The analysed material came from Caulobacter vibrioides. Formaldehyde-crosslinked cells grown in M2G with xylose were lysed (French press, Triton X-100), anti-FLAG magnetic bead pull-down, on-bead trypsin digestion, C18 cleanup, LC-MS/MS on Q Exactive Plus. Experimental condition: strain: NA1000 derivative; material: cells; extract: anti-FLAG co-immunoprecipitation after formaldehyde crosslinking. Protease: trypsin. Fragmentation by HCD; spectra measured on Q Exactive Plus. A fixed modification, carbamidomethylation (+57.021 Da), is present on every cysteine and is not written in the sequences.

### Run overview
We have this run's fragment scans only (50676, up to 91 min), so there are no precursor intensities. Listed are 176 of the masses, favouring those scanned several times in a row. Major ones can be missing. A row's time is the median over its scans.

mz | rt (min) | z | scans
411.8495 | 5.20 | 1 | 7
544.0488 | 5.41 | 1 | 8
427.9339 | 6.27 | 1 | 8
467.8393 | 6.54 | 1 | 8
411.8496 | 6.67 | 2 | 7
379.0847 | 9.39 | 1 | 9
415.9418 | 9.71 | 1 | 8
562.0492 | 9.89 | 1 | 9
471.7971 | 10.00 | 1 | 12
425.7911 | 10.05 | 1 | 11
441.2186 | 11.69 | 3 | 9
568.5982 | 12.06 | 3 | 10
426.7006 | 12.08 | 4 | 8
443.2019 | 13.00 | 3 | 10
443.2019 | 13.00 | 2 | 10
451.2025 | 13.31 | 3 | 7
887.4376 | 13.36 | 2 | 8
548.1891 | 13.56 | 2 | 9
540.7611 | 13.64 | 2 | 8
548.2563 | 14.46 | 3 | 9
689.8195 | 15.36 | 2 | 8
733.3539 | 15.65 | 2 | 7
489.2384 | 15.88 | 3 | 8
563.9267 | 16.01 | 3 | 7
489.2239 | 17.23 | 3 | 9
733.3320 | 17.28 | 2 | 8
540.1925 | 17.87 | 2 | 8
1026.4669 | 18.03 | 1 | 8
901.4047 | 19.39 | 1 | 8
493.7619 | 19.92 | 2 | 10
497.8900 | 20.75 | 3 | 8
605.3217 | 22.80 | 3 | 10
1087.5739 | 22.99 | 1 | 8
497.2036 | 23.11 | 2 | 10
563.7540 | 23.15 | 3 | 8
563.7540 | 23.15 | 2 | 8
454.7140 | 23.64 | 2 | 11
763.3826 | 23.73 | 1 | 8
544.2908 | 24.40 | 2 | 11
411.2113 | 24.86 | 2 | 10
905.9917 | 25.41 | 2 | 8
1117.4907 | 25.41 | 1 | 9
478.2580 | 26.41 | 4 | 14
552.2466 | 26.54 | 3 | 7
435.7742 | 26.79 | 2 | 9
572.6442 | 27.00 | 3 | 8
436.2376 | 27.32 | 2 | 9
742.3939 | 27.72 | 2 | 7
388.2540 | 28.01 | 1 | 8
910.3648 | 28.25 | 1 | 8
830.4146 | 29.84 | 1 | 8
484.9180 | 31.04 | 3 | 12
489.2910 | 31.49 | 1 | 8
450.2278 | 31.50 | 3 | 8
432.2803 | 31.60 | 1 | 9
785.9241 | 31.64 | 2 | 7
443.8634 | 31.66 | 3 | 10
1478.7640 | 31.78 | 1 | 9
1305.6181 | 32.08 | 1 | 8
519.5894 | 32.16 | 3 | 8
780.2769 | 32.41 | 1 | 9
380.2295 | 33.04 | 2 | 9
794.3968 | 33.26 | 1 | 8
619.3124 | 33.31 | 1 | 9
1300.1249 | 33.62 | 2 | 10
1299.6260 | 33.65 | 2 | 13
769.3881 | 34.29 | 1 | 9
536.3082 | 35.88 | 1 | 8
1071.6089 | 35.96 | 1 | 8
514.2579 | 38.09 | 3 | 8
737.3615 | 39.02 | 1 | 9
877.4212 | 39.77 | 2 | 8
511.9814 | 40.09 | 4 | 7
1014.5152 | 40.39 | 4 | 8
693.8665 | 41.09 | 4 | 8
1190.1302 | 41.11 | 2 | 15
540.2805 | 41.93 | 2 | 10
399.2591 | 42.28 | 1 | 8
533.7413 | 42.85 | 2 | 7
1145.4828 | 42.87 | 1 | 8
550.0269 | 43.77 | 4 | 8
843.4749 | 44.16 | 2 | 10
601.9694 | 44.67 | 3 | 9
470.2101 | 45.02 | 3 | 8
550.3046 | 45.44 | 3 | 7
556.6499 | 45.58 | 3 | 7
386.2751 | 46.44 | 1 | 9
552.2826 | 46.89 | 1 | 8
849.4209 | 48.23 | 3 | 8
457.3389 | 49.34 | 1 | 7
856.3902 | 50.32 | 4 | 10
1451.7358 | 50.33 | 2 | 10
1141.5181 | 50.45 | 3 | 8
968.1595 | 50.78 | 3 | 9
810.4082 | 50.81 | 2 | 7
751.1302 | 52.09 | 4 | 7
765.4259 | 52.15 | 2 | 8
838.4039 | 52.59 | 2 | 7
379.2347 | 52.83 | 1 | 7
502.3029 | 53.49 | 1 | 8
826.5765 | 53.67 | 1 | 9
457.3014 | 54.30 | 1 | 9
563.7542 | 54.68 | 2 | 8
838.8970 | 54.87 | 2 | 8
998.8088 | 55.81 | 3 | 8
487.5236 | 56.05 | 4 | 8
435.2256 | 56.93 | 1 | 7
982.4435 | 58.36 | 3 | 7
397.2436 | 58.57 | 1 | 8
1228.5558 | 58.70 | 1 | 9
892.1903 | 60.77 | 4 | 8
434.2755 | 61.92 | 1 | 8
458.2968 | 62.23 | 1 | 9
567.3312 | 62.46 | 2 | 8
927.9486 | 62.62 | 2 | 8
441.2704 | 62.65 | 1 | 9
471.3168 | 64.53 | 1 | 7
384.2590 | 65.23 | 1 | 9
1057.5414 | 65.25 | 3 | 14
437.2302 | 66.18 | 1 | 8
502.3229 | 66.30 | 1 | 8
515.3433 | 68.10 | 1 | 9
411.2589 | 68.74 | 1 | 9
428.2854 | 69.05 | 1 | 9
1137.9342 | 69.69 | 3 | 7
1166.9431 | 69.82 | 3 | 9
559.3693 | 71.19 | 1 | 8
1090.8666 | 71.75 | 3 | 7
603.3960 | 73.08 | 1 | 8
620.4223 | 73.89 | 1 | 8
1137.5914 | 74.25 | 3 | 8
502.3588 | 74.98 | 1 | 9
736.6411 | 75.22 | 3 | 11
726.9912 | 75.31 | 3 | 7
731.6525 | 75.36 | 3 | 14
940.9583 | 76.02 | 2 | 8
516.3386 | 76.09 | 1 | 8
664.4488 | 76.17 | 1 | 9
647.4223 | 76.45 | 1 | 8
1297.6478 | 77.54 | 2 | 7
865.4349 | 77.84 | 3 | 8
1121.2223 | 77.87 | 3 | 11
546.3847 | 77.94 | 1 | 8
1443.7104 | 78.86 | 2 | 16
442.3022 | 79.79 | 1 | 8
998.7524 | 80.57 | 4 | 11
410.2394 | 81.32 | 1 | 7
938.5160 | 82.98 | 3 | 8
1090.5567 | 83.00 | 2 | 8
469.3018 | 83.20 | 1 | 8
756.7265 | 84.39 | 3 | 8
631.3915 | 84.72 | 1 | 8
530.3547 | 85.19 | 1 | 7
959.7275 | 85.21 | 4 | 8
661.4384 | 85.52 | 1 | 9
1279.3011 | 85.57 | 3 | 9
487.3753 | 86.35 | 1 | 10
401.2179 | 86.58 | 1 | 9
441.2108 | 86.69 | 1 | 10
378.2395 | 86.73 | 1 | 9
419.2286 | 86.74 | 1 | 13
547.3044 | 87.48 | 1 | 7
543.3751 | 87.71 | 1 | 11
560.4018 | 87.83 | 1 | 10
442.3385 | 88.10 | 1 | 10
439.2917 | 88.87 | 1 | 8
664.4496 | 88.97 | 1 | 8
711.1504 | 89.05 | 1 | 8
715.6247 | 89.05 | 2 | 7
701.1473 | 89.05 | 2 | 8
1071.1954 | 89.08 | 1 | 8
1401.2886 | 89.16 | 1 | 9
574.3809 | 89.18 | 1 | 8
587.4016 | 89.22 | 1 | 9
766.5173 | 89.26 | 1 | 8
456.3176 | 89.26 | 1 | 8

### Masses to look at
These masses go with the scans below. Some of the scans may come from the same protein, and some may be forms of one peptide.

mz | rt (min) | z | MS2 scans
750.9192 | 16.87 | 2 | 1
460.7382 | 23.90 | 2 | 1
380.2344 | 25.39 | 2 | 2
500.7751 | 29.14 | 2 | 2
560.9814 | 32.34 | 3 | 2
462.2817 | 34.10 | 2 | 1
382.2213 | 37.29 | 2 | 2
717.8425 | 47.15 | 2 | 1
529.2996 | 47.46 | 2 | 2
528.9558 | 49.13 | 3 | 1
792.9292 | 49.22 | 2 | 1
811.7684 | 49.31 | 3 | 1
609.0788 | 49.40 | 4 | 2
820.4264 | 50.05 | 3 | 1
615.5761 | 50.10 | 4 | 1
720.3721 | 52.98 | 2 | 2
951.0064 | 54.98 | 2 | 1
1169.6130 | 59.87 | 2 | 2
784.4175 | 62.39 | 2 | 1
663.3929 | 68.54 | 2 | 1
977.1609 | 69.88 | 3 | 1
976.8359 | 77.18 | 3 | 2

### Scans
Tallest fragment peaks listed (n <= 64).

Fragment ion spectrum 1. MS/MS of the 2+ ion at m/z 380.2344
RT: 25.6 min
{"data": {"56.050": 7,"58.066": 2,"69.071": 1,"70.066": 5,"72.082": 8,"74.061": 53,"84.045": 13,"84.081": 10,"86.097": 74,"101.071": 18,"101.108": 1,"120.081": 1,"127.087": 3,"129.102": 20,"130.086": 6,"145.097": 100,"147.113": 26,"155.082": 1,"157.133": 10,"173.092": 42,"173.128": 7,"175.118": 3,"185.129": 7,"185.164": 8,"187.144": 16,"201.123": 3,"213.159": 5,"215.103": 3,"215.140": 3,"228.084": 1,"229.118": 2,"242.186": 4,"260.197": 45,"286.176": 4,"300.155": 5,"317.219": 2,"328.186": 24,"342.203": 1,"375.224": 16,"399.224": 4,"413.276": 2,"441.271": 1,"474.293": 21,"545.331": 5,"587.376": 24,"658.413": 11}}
Identified fragments: y1 = 147.11, y2 = 260.20, y3 = 375.22, y4 = 474.29, y5 = 587.38, y6 = 658.41, b2 = 173.09, b3 = 286.18, y1-H2O = 129.10, y1-NH3 = 130.09, y2-H2O = 242.19, b2-H2O = 155.08, a1 = 74.06, a2 = 145.10, internal-AI-CO = 157.13, internal-AI = 185.13, internal-IV-CO = 185.16, internal-DL-CO = 201.12, internal-IV = 213.16, internal-VD = 215.10, internal-DL = 229.12, internal-IVD = 328.19, internal-AIVD = 399.22, internal-IVDL = 441.27, imm V = 72.08, imm K-NH3 = 84.08, imm L/I = 86.10, imm K = 101.11
Candidates, best first:
1. TAIVDLK | 0.99
From: Parvulin-like PPIase (CC_1688, Q9A7N3)

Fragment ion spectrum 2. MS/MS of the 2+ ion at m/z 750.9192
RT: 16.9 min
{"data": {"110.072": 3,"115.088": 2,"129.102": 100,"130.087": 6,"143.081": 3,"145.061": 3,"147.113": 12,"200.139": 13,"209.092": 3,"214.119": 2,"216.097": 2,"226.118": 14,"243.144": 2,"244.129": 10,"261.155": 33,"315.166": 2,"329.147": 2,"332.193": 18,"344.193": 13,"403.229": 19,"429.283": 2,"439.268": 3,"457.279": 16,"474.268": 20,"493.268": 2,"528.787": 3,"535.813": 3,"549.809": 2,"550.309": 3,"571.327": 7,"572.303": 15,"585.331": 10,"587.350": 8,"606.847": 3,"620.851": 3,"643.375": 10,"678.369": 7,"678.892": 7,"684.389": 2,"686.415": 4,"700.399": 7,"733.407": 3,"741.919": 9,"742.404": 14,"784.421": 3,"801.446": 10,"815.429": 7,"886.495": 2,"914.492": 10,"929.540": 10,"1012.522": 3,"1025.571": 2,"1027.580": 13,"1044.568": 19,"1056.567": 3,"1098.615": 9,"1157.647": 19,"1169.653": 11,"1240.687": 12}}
Identified fragments: y1 = 147.11, y2 = 261.16, y3 = 332.19, y4 = 403.23, y5 = 474.27, y6 = 587.35, y7 = 686.42, y8 = 801.45, y9 = 929.54, y10 = 1044.57, y11 = 1157.65, y12^2+ = 643.38, y13^2+ = 678.89, b2 = 145.06, b3 = 216.10, b4 = 344.19, b5 = 457.28, b6 = 572.30, b7 = 700.40, b8 = 815.43, b9 = 914.49, b10 = 1027.58, b11 = 1098.62, b11^2+ = 549.81, b12 = 1169.65, b12^2+ = 585.33, b13 = 1240.69, b13^2+ = 620.85, y1-H2O = 129.10, y1-NH3 = 130.09, y2-H2O = 243.14, y2-NH3 = 244.13, y3-NH3 = 315.17, y8-NH3 = 784.42, b5-H2O = 439.27, a5 = 429.28, a9 = 886.50, parent-H2O^2+ = 741.92, parent-NH3^2+ = 742.40, internal-AA-CO = 115.09, internal-AA = 143.08, internal-AK = 200.14, internal-AAA = 214.12
Candidates, best first:
1. SGAKLDKDVIAAANK | 0.90
From: D-3-phosphoglycerate dehydrogenase (CCNA_03322, A0A0H3CCT7)

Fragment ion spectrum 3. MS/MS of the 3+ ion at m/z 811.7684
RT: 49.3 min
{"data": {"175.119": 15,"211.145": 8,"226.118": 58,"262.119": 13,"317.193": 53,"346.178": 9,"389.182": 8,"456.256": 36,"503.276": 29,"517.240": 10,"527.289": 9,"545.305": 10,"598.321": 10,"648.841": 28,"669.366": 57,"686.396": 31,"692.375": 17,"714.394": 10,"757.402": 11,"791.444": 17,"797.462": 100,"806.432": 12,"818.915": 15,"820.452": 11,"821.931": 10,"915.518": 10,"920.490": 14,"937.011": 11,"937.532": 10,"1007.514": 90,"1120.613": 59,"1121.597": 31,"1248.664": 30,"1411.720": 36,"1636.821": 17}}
Identified fragments: y1 = 175.12, y3 = 317.19, y5 = 545.31, y6 = 692.38, y7 = 791.44, y8 = 920.49, y9 = 1007.51, y10 = 1120.61, y11 = 1248.66, y12 = 1411.72, y14 = 1636.82, y14^2+ = 818.92, b4 = 456.26, b5 = 527.29, b6 = 598.32, b7 = 669.37, b8 = 797.46, b14^2+ = 757.40, b15^2+ = 821.93, b10-NH3^2+ = 503.28, b12-NH3^2+ = 648.84, b21-NH3^2+ = 1121.60, internal-PQ = 226.12, internal-PQY = 389.18, internal-PQYQ = 517.24
Candidates, best first:
1. RLADAAAKPQYQISEVFLDAAR | 0.99
From: Parvulin-like PPIase (CC_1688, Q9A7N3)

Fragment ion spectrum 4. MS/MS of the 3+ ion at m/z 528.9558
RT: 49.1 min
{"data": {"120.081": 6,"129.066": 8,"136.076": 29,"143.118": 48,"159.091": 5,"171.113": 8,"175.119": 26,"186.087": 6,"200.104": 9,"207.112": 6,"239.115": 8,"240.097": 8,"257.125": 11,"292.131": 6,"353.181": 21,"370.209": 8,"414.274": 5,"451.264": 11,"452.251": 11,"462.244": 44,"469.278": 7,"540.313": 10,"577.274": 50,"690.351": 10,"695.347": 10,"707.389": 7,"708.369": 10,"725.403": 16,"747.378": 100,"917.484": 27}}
Identified fragments: y1 = 175.12, y3 = 462.24, y4 = 577.27, y5 = 690.35, y6 = 747.38, y8 = 917.48, b2 = 257.13, b3 = 370.21, b4 = 469.28, b5 = 540.31, b2-H2O = 239.12, b2-NH3 = 240.10, b3-NH3 = 353.18, b4-H2O = 451.26, b4-NH3 = 452.25, b7-H2O = 707.39, b7-NH3 = 708.37, internal-VA-CO = 143.12, internal-VA = 171.11, internal-QG = 186.09, internal-AQ = 200.10, imm W = 159.09
Candidates, best first:
1. QQLVAQGIGLDTWR | 0.99
From: Parvulin-like PPIase (CC_1688, Q9A7N3)

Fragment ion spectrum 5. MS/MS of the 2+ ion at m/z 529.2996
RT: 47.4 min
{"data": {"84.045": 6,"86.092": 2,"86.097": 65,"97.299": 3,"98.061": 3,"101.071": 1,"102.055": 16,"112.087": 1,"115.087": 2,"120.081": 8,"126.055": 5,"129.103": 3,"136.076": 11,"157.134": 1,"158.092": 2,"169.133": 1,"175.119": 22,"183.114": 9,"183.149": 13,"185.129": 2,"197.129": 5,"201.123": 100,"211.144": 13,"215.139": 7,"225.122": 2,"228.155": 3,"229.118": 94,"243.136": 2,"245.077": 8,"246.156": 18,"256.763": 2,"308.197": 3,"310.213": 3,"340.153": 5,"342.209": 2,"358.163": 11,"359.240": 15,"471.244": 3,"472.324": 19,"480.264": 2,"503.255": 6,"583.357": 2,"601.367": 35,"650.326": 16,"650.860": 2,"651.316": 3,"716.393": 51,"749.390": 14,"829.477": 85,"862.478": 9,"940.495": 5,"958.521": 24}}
Identified fragments: y1 = 175.12, y2 = 246.16, y3 = 359.24, y4 = 472.32, y5 = 601.37, y6 = 716.39, y7 = 829.48, y8 = 958.52, b2 = 229.12, y1-NH3 = 158.09, y4-NH3^2+ = 228.16, y5-H2O = 583.36, a2 = 201.12, internal-LA-CO = 157.13, internal-LA = 185.13, internal-DE = 245.08, internal-ELD-H2O = 340.15, internal-ELD = 358.16, internal-LDEL = 471.24, imm E-H2O = 84.05, imm L/I = 86.10, imm E = 102.06, imm R-NH3 = 112.09
Candidates, best first:
1. VELDELLAR | 0.99
From: D-3-phosphoglycerate dehydrogenase (CCNA_03322, A0A0H3CCT7)

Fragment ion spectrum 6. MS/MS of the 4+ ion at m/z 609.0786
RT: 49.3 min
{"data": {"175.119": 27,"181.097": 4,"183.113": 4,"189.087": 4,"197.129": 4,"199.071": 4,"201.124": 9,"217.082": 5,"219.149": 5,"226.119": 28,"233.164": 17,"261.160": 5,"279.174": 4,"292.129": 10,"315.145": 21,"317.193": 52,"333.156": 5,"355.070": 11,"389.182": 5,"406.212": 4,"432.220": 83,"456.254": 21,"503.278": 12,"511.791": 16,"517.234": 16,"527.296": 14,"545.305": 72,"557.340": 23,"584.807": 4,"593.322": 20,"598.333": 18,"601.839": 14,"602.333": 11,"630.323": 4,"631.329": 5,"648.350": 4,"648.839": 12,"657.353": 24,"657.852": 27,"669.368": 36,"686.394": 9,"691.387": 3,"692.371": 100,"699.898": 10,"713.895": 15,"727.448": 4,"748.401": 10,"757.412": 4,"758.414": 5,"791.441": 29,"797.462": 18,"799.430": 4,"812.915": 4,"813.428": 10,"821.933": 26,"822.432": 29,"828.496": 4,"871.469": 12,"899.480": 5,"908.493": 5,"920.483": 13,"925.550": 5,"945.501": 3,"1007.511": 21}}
Same neutral mass as scan 3, at another charge and at about the same time. Shared peaks include that scan's b15^2+, y1, y3, y5, y6, y7, y8 and y9.
Identified fragments: y1 = 175.12, y3 = 317.19, y4 = 432.22, y5 = 545.31, y6 = 692.37, y7 = 791.44, y8 = 920.48, y9 = 1007.51, b4 = 456.25, b5 = 527.30, b6 = 598.33, b7 = 669.37, b8 = 797.46, b10^2+ = 511.79, b11^2+ = 593.32, b12^2+ = 657.35, b13^2+ = 713.90, b14^2+ = 757.41, b15^2+ = 821.93, b16^2+ = 871.47, y17-NH3^2+ = 945.50, b10-NH3^2+ = 503.28, b11-NH3^2+ = 584.81, b12-H2O^2+ = 648.35, b12-NH3^2+ = 648.84, b14-H2O^2+ = 748.40, internal-IS-H2O = 183.11, internal-SE-CO = 189.09, internal-SE-H2O = 199.07, internal-IS = 201.12, internal-SE = 217.08, internal-PQ = 226.12, internal-FL-CO = 233.16, internal-FL = 261.16, internal-QY = 292.13, internal-PQY = 389.18, internal-PQYQI = 630.32, b12^2+ 13C = 657.85, b15^2+ 13C = 822.43
Candidates, best first:
1. RLADAAAKPQYQISEVFLDAAR | 0.99
From: Parvulin-like PPIase (CC_1688, Q9A7N3)

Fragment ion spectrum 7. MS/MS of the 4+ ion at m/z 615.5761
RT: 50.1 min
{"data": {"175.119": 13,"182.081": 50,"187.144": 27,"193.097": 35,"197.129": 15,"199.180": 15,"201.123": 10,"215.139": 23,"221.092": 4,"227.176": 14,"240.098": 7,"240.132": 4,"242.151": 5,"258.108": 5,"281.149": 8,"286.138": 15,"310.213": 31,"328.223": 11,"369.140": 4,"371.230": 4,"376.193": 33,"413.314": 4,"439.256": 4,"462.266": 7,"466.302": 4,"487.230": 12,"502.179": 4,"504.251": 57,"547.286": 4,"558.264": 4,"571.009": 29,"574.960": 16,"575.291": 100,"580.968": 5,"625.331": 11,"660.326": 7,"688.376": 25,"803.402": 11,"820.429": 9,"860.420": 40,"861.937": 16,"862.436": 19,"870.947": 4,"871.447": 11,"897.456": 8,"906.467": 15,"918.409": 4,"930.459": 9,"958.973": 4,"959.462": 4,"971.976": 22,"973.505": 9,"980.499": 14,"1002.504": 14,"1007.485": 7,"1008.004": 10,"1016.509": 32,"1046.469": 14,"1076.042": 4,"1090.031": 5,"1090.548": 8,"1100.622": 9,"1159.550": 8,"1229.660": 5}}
Identified fragments: y1 = 175.12, y3 = 376.19, y4 = 504.25, y5 = 575.29, y6 = 688.38, y7 = 803.40, y8 = 860.42, y9 = 973.51, b2 = 215.14, b3 = 328.22, b10 = 1100.62, b11 = 1229.66, y4-NH3 = 487.23, y5-NH3 = 558.26, b2-H2O = 197.13, b3-H2O = 310.21, b15-NH3^2+ = 820.43, a2 = 187.14, internal-II-CO = 199.18, internal-IS = 201.12, internal-II = 227.18, internal-EQ-H2O = 240.10, internal-QI = 242.15, internal-EQ = 258.11, internal-IGD = 286.14
Candidates, best first:
1. ITIISTDKEVEEQIGDIAQSNR | 0.90
From: Parvulin-like PPIase (CC_1688, Q9A7N3)

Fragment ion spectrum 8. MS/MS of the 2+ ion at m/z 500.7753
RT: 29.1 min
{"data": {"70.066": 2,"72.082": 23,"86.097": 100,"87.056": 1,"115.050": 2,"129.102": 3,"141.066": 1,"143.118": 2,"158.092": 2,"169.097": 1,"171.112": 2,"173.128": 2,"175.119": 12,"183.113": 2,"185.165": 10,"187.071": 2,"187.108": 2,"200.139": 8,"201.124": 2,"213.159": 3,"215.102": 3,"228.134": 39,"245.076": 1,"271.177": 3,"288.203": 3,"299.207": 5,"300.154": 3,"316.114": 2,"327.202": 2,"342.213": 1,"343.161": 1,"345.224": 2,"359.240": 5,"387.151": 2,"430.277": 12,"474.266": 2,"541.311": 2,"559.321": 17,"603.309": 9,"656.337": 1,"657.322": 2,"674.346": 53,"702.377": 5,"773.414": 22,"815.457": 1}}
Identified fragments: y1 = 175.12, y2 = 288.20, y3 = 359.24, y4 = 430.28, y5 = 559.32, y6 = 674.35, y7 = 773.41, b2 = 115.05, b3 = 228.13, b4 = 327.20, y1-NH3 = 158.09, y2-NH3 = 271.18, y3-NH3 = 342.21, y5-H2O = 541.31, y6-H2O = 656.34, y6-NH3 = 657.32, a2 = 87.06, a3 = 200.14, a4 = 299.21, internal-GL-CO = 143.12, internal-GL = 171.11, internal-LV-CO = 185.17, internal-VD-CO = 187.11, internal-LV = 213.16, internal-VD = 215.10, internal-DE = 245.08, internal-DEA = 316.11, internal-DEAA = 387.15, imm V = 72.08, imm L/I = 86.10
Candidates, best first:
1. GGLVDEAALR | 0.99
From: D-3-phosphoglycerate dehydrogenase (CCNA_03322, A0A0H3CCT7)

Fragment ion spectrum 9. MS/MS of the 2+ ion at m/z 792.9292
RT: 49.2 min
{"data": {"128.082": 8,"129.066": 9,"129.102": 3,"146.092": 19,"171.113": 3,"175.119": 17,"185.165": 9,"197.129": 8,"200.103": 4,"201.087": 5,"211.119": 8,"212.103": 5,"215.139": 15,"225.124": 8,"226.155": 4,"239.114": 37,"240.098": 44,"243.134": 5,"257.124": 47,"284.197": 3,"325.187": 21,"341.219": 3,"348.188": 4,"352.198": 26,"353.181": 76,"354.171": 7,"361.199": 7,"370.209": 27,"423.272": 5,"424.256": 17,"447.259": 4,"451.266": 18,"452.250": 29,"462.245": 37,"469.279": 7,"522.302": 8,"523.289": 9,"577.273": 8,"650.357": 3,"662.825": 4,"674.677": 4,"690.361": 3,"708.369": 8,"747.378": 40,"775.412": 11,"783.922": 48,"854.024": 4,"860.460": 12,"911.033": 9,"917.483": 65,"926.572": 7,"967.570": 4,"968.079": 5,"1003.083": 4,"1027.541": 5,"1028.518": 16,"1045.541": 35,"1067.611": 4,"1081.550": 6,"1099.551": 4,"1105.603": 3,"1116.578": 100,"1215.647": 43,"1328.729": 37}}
The same neutral mass as scan 4, in a different charge state and at about the same time. The peaks in common include scan 4's b3, b4, y1, y3, y4, y5, y6 and y8.
Identified fragments: y1 = 175.12, y2 = 361.20, y3 = 462.25, y4 = 577.27, y5 = 690.36, y6 = 747.38, y7 = 860.46, y8 = 917.48, y9 = 1045.54, y10 = 1116.58, y11 = 1215.65, y12 = 1328.73, b2 = 257.12, b3 = 370.21, b4 = 469.28, y9-NH3 = 1028.52, y10-NH3 = 1099.55, b2-H2O = 239.11, b2-NH3 = 240.10, b3-H2O = 352.20, b3-NH3 = 353.18, b4-H2O = 451.27, b4-NH3 = 452.25, b5-H2O = 522.30, b5-NH3 = 523.29, b6-H2O = 650.36, b7-NH3 = 708.37, b11-H2O = 1105.60, parent-H2O^2+ = 783.92, internal-VA = 171.11, internal-AQ = 200.10, internal-LVA = 284.20, internal-QLV = 341.22
Candidates, best first:
1. QQLVAQGIGLDTWR | 0.99
From: Parvulin-like PPIase (CC_1688, Q9A7N3)

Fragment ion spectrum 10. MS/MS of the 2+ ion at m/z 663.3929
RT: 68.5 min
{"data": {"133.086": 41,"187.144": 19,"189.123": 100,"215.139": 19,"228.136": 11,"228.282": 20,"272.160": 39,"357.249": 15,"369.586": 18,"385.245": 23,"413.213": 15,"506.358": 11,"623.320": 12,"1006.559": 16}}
Identified fragments: y2 = 189.12, b2 = 215.14, b3 = 272.16, b4 = 385.25, b12-H2O = 1006.56, a2 = 187.14, a4 = 357.25, internal-NI = 228.14
Candidates, best first:
1. TLGLIGAGNIGGIVA | 0.90
From: D-3-phosphoglycerate dehydrogenase (CCNA_03322, A0A0H3CCT7)

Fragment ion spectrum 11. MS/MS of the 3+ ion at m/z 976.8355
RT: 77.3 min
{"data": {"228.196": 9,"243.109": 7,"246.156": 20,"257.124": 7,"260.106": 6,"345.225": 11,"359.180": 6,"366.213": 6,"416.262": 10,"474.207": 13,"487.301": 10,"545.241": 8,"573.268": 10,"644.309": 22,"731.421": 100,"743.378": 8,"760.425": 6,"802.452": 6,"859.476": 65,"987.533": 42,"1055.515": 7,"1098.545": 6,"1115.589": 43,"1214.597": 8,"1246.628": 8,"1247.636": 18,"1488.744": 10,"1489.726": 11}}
Identified fragments: y2 = 246.16, y3 = 345.23, y4 = 416.26, y5 = 487.30, y7 = 731.42, y7^2+ = 366.21, y8 = 802.45, y9 = 859.48, y10 = 987.53, y11 = 1115.59, y12 = 1246.63, y14 = 1488.74, b5 = 474.21, b6 = 573.27, b7 = 644.31, b8 = 743.38, b13 = 1214.60, internal-NQ = 243.11, internal-QQ = 257.12, internal-QM = 260.11
Candidates, best first:
1. VGGMEVAVNGATQLINQMQQGAPFAAVAR | 0.99
From: Parvulin-like PPIase (CC_1688, Q9A7N3)

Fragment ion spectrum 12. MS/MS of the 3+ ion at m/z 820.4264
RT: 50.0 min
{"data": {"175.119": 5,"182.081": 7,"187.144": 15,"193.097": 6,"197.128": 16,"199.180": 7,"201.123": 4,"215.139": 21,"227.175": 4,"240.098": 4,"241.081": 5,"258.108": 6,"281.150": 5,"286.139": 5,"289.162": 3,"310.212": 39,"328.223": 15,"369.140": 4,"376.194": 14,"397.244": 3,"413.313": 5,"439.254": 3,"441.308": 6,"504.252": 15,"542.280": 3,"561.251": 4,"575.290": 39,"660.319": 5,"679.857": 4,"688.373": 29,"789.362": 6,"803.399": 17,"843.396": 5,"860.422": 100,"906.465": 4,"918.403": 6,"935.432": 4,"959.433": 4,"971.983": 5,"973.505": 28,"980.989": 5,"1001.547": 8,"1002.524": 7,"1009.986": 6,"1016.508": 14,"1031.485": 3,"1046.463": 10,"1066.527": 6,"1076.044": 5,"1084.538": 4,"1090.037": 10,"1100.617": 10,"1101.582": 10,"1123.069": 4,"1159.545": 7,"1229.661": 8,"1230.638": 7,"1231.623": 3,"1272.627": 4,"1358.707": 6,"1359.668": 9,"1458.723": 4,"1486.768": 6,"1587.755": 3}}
Same neutral mass as scan 7, in a different charge state and at about the same time. Shared peaks include that scan's y1, y3, y4, y5, y6, y7, y8 and y9.
Identified fragments: y1 = 175.12, y2 = 289.16, y3 = 376.19, y4 = 504.25, y5 = 575.29, y6 = 688.37, y7 = 803.40, y8 = 860.42, y9 = 973.51, y13 = 1458.72, y14 = 1587.76, y18^2+ = 1009.99, y19^2+ = 1066.53, y20^2+ = 1123.07, b2 = 215.14, b3 = 328.22, b4 = 441.31, b9 = 1001.55, b10 = 1100.62, b11 = 1229.66, b12 = 1358.71, b12^2+ = 679.86, b13 = 1486.77, y8-NH3 = 843.40, y10-NH3 = 1084.54, y10-H2O^2+ = 542.28, b2-H2O = 197.13, b3-H2O = 310.21, a2 = 187.14, a4 = 413.31, internal-II-CO = 199.18, internal-IS = 201.12, internal-II = 227.18, internal-EQ-H2O = 240.10, internal-EQ = 258.11, internal-IGD = 286.14
Candidates, best first:
1. ITIISTDKEVEEQIGDIAQSNR | 0.99
From: Parvulin-like PPIase (CC_1688, Q9A7N3)

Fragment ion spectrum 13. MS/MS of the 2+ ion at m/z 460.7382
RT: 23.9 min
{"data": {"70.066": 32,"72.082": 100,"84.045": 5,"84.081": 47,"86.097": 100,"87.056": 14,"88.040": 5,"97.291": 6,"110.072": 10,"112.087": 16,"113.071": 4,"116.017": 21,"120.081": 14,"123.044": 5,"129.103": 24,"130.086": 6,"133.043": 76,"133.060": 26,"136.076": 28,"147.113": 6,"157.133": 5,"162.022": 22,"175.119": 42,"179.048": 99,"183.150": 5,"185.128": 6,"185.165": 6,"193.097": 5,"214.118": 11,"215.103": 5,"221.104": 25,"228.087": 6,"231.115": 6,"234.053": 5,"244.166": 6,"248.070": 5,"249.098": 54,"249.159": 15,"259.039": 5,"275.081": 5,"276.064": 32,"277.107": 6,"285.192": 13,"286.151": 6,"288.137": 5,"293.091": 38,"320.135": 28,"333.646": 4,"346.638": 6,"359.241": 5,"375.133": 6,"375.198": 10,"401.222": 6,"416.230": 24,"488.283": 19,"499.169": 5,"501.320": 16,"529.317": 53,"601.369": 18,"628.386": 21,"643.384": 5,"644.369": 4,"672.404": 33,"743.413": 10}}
Identified fragments: y1 = 179.05, y2 = 293.09, b3 = 285.19, b4 = 416.23, b5 = 529.32, b6 = 628.39, y2-H2O = 275.08, y2-NH3 = 276.06, y3-NH3 = 375.13, a5 = 501.32, internal-GVM = 288.14, internal-GVMI = 401.22, imm V = 72.08, imm K-NH3 = 84.08, imm L/I = 86.10, imm N = 87.06, imm C(cam) = 133.04
Candidates, best first:
1. KGVMIVNC | 0.98
From: D-3-phosphoglycerate dehydrogenase (CCNA_03322, A0A0H3CCT7)

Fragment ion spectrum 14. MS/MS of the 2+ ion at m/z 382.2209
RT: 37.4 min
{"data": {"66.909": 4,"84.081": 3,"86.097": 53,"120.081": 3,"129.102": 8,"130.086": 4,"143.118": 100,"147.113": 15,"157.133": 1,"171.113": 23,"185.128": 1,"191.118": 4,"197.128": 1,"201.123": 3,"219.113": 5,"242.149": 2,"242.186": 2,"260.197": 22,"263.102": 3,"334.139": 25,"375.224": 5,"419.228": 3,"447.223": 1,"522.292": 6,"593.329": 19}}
Identified fragments: y1 = 147.11, y2 = 260.20, y3 = 375.22, y4 = 522.29, y5 = 593.33, b2 = 171.11, b3 = 242.15, y1-H2O = 129.10, y1-NH3 = 130.09, y2-H2O = 242.19, a2 = 143.12, internal-LA-CO = 157.13, internal-LA = 185.13, internal-AF-CO = 191.12, internal-AF = 219.11, internal-FD = 263.10, internal-AFD = 334.14, internal-LAFD = 447.22, imm K-NH3 = 84.08, imm L/I = 86.10, imm F = 120.08
Candidates, best first:
1. GLAFDIK | 0.99
From: D-3-phosphoglycerate dehydrogenase (CCNA_03322, A0A0H3CCT7)

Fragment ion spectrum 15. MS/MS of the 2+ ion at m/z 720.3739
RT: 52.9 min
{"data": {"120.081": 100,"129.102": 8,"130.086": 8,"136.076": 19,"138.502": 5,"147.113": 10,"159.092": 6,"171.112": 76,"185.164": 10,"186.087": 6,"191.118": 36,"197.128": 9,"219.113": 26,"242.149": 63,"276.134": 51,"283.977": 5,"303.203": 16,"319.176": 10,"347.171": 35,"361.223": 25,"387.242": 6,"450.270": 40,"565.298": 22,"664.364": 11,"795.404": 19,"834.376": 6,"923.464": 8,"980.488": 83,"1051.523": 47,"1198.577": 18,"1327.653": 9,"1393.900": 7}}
Identified fragments: y1 = 147.11, y3 = 303.20, y4 = 450.27, y5 = 565.30, y6 = 664.36, y7 = 795.40, y8 = 923.46, y9 = 980.49, y10 = 1051.52, b2 = 171.11, b3 = 242.15, y1-H2O = 129.10, y1-NH3 = 130.09, internal-GQ = 186.09, internal-AF-CO = 191.12, internal-AF = 219.11, internal-GAF = 276.13, internal-GAFA = 347.17, imm F = 120.08
Candidates, best first:
1. IGAFAGQMVDFGVK | 0.99
From: D-3-phosphoglycerate dehydrogenase (CCNA_03322, A0A0H3CCT7)

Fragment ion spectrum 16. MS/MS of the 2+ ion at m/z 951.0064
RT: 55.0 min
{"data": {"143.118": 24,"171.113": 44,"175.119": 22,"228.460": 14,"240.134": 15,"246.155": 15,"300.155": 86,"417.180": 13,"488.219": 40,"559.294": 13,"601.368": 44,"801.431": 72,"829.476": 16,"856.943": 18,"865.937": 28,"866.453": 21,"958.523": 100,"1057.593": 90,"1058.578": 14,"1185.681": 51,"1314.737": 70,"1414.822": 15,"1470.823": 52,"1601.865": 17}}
Against scan 5, this peptide measures about 843.41 Da heavier. The peaks in common include scan 5's y1, y2, y5, y7 and y8.
Identified fragments: y1 = 175.12, y2 = 246.16, y5 = 601.37, y7 = 829.48, y8 = 958.52, y9 = 1057.59, y10 = 1185.68, y11 = 1314.74, y13 = 1470.82, y14 = 1601.87, y14^2+ = 801.43, y15^2+ = 865.94, b2 = 171.11, b3 = 300.16, b5 = 488.22, y15-H2O^2+ = 856.94, a2 = 143.12, internal-VEMG = 417.18
Candidates, best first:
1. AVEMGVEKVELDELLAR | 0.99
From: D-3-phosphoglycerate dehydrogenase (CCNA_03322, A0A0H3CCT7)

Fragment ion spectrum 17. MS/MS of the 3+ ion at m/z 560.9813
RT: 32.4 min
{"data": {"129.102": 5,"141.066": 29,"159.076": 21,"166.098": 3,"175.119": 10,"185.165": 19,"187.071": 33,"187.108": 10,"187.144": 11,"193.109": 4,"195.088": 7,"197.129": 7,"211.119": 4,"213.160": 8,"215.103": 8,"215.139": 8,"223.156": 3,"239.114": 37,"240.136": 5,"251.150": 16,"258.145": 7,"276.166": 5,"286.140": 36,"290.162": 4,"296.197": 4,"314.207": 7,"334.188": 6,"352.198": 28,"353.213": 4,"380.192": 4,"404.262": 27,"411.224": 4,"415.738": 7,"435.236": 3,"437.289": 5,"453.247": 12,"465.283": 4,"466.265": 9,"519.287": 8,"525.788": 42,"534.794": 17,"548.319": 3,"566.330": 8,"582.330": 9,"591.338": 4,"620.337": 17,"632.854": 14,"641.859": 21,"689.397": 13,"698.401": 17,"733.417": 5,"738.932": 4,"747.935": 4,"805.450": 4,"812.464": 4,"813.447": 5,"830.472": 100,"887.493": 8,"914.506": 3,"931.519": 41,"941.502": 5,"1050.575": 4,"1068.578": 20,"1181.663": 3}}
Identified fragments: y1 = 175.12, y2 = 276.17, y3 = 404.26, y4 = 519.29, y5 = 620.34, y6 = 733.42, y7 = 830.47, y7^2+ = 415.74, y8 = 931.52, y8^2+ = 466.27, y9 = 1068.58, y9^2+ = 534.79, y10 = 1181.66, y10^2+ = 591.34, y11^2+ = 641.86, y12^2+ = 698.40, y13^2+ = 747.94, y14^2+ = 805.45, b2 = 187.07, b3 = 286.14, y7-H2O = 812.46, y7-NH3 = 813.45, y9-H2O = 1050.58, y9-H2O^2+ = 525.79, y10-H2O^2+ = 582.33, y11-H2O^2+ = 632.85, y12-H2O^2+ = 689.40, y13-H2O^2+ = 738.93, a2 = 159.08, a3 = 258.15, internal-VI-CO = 185.17, internal-DV-CO = 187.11, internal-IT-CO = 187.14, internal-IT-H2O = 197.13, internal-HT-CO = 211.12, internal-VI = 213.16, internal-DV = 215.10, internal-IT = 215.14, internal-LH-CO = 223.16, internal-HT = 239.11, internal-LH = 251.15, internal-VIT-H2O = 296.20, internal-VIT = 314.21, internal-TLH-H2O = 334.19, internal-TLH = 352.20, internal-TLHT = 453.25, internal-ITLH = 465.28
Candidates, best first:
1. ADVITLHTPLTDKTR | 0.99
From: D-3-phosphoglycerate dehydrogenase (CCNA_03322, A0A0H3CCT7)

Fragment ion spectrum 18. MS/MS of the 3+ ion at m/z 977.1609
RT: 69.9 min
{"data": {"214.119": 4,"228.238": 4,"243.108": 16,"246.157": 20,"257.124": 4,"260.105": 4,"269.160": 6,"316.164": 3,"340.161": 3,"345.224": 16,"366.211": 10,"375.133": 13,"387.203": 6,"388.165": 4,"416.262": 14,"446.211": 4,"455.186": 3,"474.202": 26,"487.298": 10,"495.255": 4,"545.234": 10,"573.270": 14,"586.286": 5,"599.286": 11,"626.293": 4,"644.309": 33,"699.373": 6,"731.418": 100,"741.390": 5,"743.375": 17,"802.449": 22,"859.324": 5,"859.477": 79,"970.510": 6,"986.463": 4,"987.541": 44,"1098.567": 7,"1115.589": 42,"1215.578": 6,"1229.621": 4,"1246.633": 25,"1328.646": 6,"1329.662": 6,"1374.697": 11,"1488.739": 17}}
Against scan 11, the neutral mass is about 0.98 Da heavier. Shared peaks include that scan's y7, y7^2+, y8, y9, y10, y11, y12 and y14. Moved by the same mass: that scan's b13 to 1215.58.
Identified fragments: y2 = 246.16, y3 = 345.22, y4 = 416.26, y5 = 487.30, y7 = 731.42, y7^2+ = 366.21, y8 = 802.45, y9 = 859.48, y10 = 987.54, y11 = 1115.59, y12 = 1246.63, y13 = 1374.70, y14 = 1488.74, b3 = 214.12, b5 = 474.20, b6 = 573.27, b7 = 644.31, b8 = 743.38, b11 = 986.46, b13 = 1215.58, b14 = 1328.65, y10-NH3 = 970.51, y11-NH3 = 1098.57, y12-NH3 = 1229.62, b7-H2O = 626.29, internal-NQ = 243.11, internal-QQ = 257.12, internal-QM = 260.11, internal-APF = 316.16, internal-GGME = 375.13, internal-APFA = 387.20, internal-QMQ = 388.17
Candidates, best first:
1. VGGMEVAVN[+0.9840]GATQLINQMQQGAPFAAVAR | 0.95
From: Parvulin-like PPIase (CC_1688, Q9A7N3)

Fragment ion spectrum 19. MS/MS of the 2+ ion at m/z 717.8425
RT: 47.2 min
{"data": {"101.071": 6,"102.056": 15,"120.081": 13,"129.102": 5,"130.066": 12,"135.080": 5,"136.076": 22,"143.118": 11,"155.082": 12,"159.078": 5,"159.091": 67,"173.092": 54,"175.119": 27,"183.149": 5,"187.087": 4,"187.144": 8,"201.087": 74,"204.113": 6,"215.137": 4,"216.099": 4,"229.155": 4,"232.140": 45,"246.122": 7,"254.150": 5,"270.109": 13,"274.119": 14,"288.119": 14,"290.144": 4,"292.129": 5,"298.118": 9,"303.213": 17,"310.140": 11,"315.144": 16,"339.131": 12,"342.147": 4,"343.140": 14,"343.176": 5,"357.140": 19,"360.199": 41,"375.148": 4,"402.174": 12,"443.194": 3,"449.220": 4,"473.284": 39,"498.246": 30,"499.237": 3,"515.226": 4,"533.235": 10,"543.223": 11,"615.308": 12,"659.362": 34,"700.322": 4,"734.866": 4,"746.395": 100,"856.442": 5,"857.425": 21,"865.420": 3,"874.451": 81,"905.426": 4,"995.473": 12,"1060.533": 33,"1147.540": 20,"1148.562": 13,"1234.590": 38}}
Identified fragments: y1 = 175.12, y2 = 232.14, y3 = 360.20, y4 = 473.28, y5 = 659.36, y6 = 746.40, y7 = 874.45, y8 = 1060.53, y10 = 1234.59, b2 = 201.09, b3 = 288.12, b4 = 375.15, y3-NH3 = 343.18, y7-H2O = 856.44, y7-NH3 = 857.43, b3-H2O = 270.11, b4-H2O = 357.14, b5-H2O = 543.22, a2 = 173.09, internal-QS = 216.10, internal-SW-CO = 246.12, internal-SW = 274.12, internal-WQ = 315.14, internal-SWQ = 402.17, imm Q = 101.07, imm E = 102.06, imm W = 159.09
Candidates, best first:
1. AESSWQSWIQGR | 0.99
From: Parvulin-like PPIase (CC_1688, Q9A7N3)

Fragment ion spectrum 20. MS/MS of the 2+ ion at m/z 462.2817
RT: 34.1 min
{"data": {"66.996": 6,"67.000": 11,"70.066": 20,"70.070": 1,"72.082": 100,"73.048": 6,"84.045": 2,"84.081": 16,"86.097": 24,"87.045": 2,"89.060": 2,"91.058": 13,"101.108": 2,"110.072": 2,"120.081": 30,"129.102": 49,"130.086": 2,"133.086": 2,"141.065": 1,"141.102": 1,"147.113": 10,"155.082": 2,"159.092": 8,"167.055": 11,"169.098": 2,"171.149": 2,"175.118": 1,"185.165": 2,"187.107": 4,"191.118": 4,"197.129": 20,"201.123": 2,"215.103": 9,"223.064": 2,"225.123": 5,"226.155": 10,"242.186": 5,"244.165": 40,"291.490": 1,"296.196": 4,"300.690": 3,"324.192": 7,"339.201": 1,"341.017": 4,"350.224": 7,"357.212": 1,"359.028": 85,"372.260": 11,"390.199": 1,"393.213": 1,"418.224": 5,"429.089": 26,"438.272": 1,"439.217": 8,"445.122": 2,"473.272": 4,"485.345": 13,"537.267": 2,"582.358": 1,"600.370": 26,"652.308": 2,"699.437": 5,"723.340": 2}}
Identified fragments: y1 = 147.11, y2 = 244.17, y3 = 372.26, y4 = 485.35, y5 = 600.37, y5^2+ = 300.69, y6 = 699.44, y6^2+ = 350.22, b2 = 225.12, b3 = 324.19, b4 = 439.22, y1-H2O = 129.10, y1-NH3 = 130.09, y2-H2O = 226.16, y5-H2O = 582.36, a1 = 84.05, a2 = 197.13, a3 = 296.20, internal-VD-CO = 187.11, internal-VD = 215.10, internal-LK = 242.19, internal-DLK = 357.21, imm P = 70.07, imm V = 72.08, imm K-NH3 = 84.08, imm L/I = 86.10, imm K = 101.11
Candidates, best first:
1. [-17.0265]-QLVDLKPK | 0.99
From: Parvulin-like PPIase (CC_1688, Q9A7N3)

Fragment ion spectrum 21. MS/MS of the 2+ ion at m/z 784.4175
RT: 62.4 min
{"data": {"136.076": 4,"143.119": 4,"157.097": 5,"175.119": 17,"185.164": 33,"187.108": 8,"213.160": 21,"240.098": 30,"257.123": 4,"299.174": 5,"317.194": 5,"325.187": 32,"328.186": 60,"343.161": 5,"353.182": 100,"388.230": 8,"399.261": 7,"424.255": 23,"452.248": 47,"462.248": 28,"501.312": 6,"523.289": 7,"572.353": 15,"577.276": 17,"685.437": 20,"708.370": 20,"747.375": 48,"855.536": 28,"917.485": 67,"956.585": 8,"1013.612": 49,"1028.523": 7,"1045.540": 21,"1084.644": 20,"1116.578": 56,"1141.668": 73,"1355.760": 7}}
Relative to scan 9, this peptide measures about 17.02 Da lighter. Shared peaks include scan 9's y1, y3, y4, y6, y8, y9 and y10. Shifted by that mass: that scan's b2 to 240.10, b3 to 353.18, b4 to 452.25.
Identified fragments: y1 = 175.12, y3 = 462.25, y4 = 577.28, y6 = 747.38, y8 = 917.49, y9 = 1045.54, y10 = 1116.58, b2 = 240.10, b3 = 353.18, b4 = 452.25, b5 = 523.29, b7 = 708.37, y9-NH3 = 1028.52, a3 = 325.19, a4 = 424.26, internal-AQG = 257.12, internal-VAQ = 299.17
Candidates, best first:
1. [-17.0265]-QQLVAQGIGLDTWR | 0.99
From: Parvulin-like PPIase (CC_1688, Q9A7N3)
Another precursor seems to contribute: VLDVGAGTGLLAIAAAR/2 at m/z 784.46, with b2 = 213.16, y3 = 317.19, b3 = 328.19, y4 = 388.23, y5 = 501.31, y6 = 572.35, y7 = 685.44, y9 = 855.54, y10 = 956.59, y11 = 1013.61, y12 = 1084.64, y13 = 1141.67, y15 = 1355.76

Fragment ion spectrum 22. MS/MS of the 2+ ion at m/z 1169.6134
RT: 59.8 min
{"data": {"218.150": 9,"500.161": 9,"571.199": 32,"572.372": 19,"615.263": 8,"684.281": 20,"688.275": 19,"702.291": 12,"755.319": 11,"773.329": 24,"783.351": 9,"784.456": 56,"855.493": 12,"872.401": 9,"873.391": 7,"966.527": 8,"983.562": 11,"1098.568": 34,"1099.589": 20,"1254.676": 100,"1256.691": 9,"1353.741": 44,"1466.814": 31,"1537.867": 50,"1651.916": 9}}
Identified fragments: y2 = 218.15, y6 = 572.37, y8 = 784.46, y9 = 855.49, y10 = 983.56, y11 = 1098.57, y13 = 1254.68, y14 = 1353.74, y15 = 1466.81, y16 = 1537.87, b7 = 688.28, b9 = 872.40, y10-NH3 = 966.53, b8-H2O = 783.35
Candidates, best first:
1. VSADEDAIALVGVDQAPDAGLLAK | 0.90
From: D-3-phosphoglycerate dehydrogenase (CCNA_03322, A0A0H3CCT7)

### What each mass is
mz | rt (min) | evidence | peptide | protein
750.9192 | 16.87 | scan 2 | SGAKLDKDVIAAANK | D-3-phosphoglycerate dehydrogenase (A0A0H3CCT7)
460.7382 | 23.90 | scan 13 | KGVMIVNC | D-3-phosphoglycerate dehydrogenase (A0A0H3CCT7)
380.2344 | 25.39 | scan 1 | TAIVDLK | Parvulin-like PPIase (Q9A7N3)
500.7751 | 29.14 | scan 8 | GGLVDEAALR | D-3-phosphoglycerate dehydrogenase (A0A0H3CCT7)
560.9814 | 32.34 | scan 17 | ADVITLHTPLTDKTR | D-3-phosphoglycerate dehydrogenase (A0A0H3CCT7)
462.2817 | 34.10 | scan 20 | [-17.0265]-QLVDLKPK | Parvulin-like PPIase (Q9A7N3)
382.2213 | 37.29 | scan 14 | GLAFDIK | D-3-phosphoglycerate dehydrogenase (A0A0H3CCT7)
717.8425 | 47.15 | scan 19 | AESSWQSWIQGR | Parvulin-like PPIase (Q9A7N3)
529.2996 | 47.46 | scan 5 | VELDELLAR | D-3-phosphoglycerate dehydrogenase (A0A0H3CCT7)
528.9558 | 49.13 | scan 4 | QQLVAQGIGLDTWR | Parvulin-like PPIase (Q9A7N3)
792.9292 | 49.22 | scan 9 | QQLVAQGIGLDTWR | Parvulin-like PPIase (Q9A7N3)
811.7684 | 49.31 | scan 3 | RLADAAAKPQYQISEVFLDAAR | Parvulin-like PPIase (Q9A7N3)
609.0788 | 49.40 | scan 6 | RLADAAAKPQYQISEVFLDAAR | Parvulin-like PPIase (Q9A7N3)
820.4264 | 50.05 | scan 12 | ITIISTDKEVEEQIGDIAQSNR | Parvulin-like PPIase (Q9A7N3)
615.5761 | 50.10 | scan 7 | ITIISTDKEVEEQIGDIAQSNR | Parvulin-like PPIase (Q9A7N3)
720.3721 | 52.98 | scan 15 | IGAFAGQMVDFGVK | D-3-phosphoglycerate dehydrogenase (A0A0H3CCT7)
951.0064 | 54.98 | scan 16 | AVEMGVEKVELDELLAR | D-3-phosphoglycerate dehydrogenase (A0A0H3CCT7)
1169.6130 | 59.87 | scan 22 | VSADEDAIALVGVDQAPDAGLLAK | D-3-phosphoglycerate dehydrogenase (A0A0H3CCT7)
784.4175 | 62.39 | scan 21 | [-17.0265]-QQLVAQGIGLDTWR | Parvulin-like PPIase (Q9A7N3)
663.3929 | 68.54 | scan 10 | TLGLIGAGNIGGIVA | D-3-phosphoglycerate dehydrogenase (A0A0H3CCT7)
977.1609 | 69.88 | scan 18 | VGGMEVAVN[+0.9840]GATQLINQMQQGAPFAAVAR | Parvulin-like PPIase (Q9A7N3)
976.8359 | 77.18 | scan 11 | VGGMEVAVNGATQLINQMQQGAPFAAVAR | Parvulin-like PPIase (Q9A7N3)

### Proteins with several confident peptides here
- Scans 1, 3, 4, 6, 7, 9, 11, 12, 18, 19, 20 and 21: 7 peptides of Parvulin-like PPIase (CC_1688, Q9A7N3). These scans cover residues 173-194, 202-215, 220-231, 249-299, 361-367 and 388-395 of its 501 residues.
- Scans 2, 5, 8, 10, 13, 14, 15, 16, 17 and 22: 10 peptides of D-3-phosphoglycerate dehydrogenase (CCNA_03322, A0A0H3CCT7). These scans cover residues 24-30, 52-66, 144-158, 180-211, 224-231, 234-243, 336-349 and 488-511 of its 526 residues.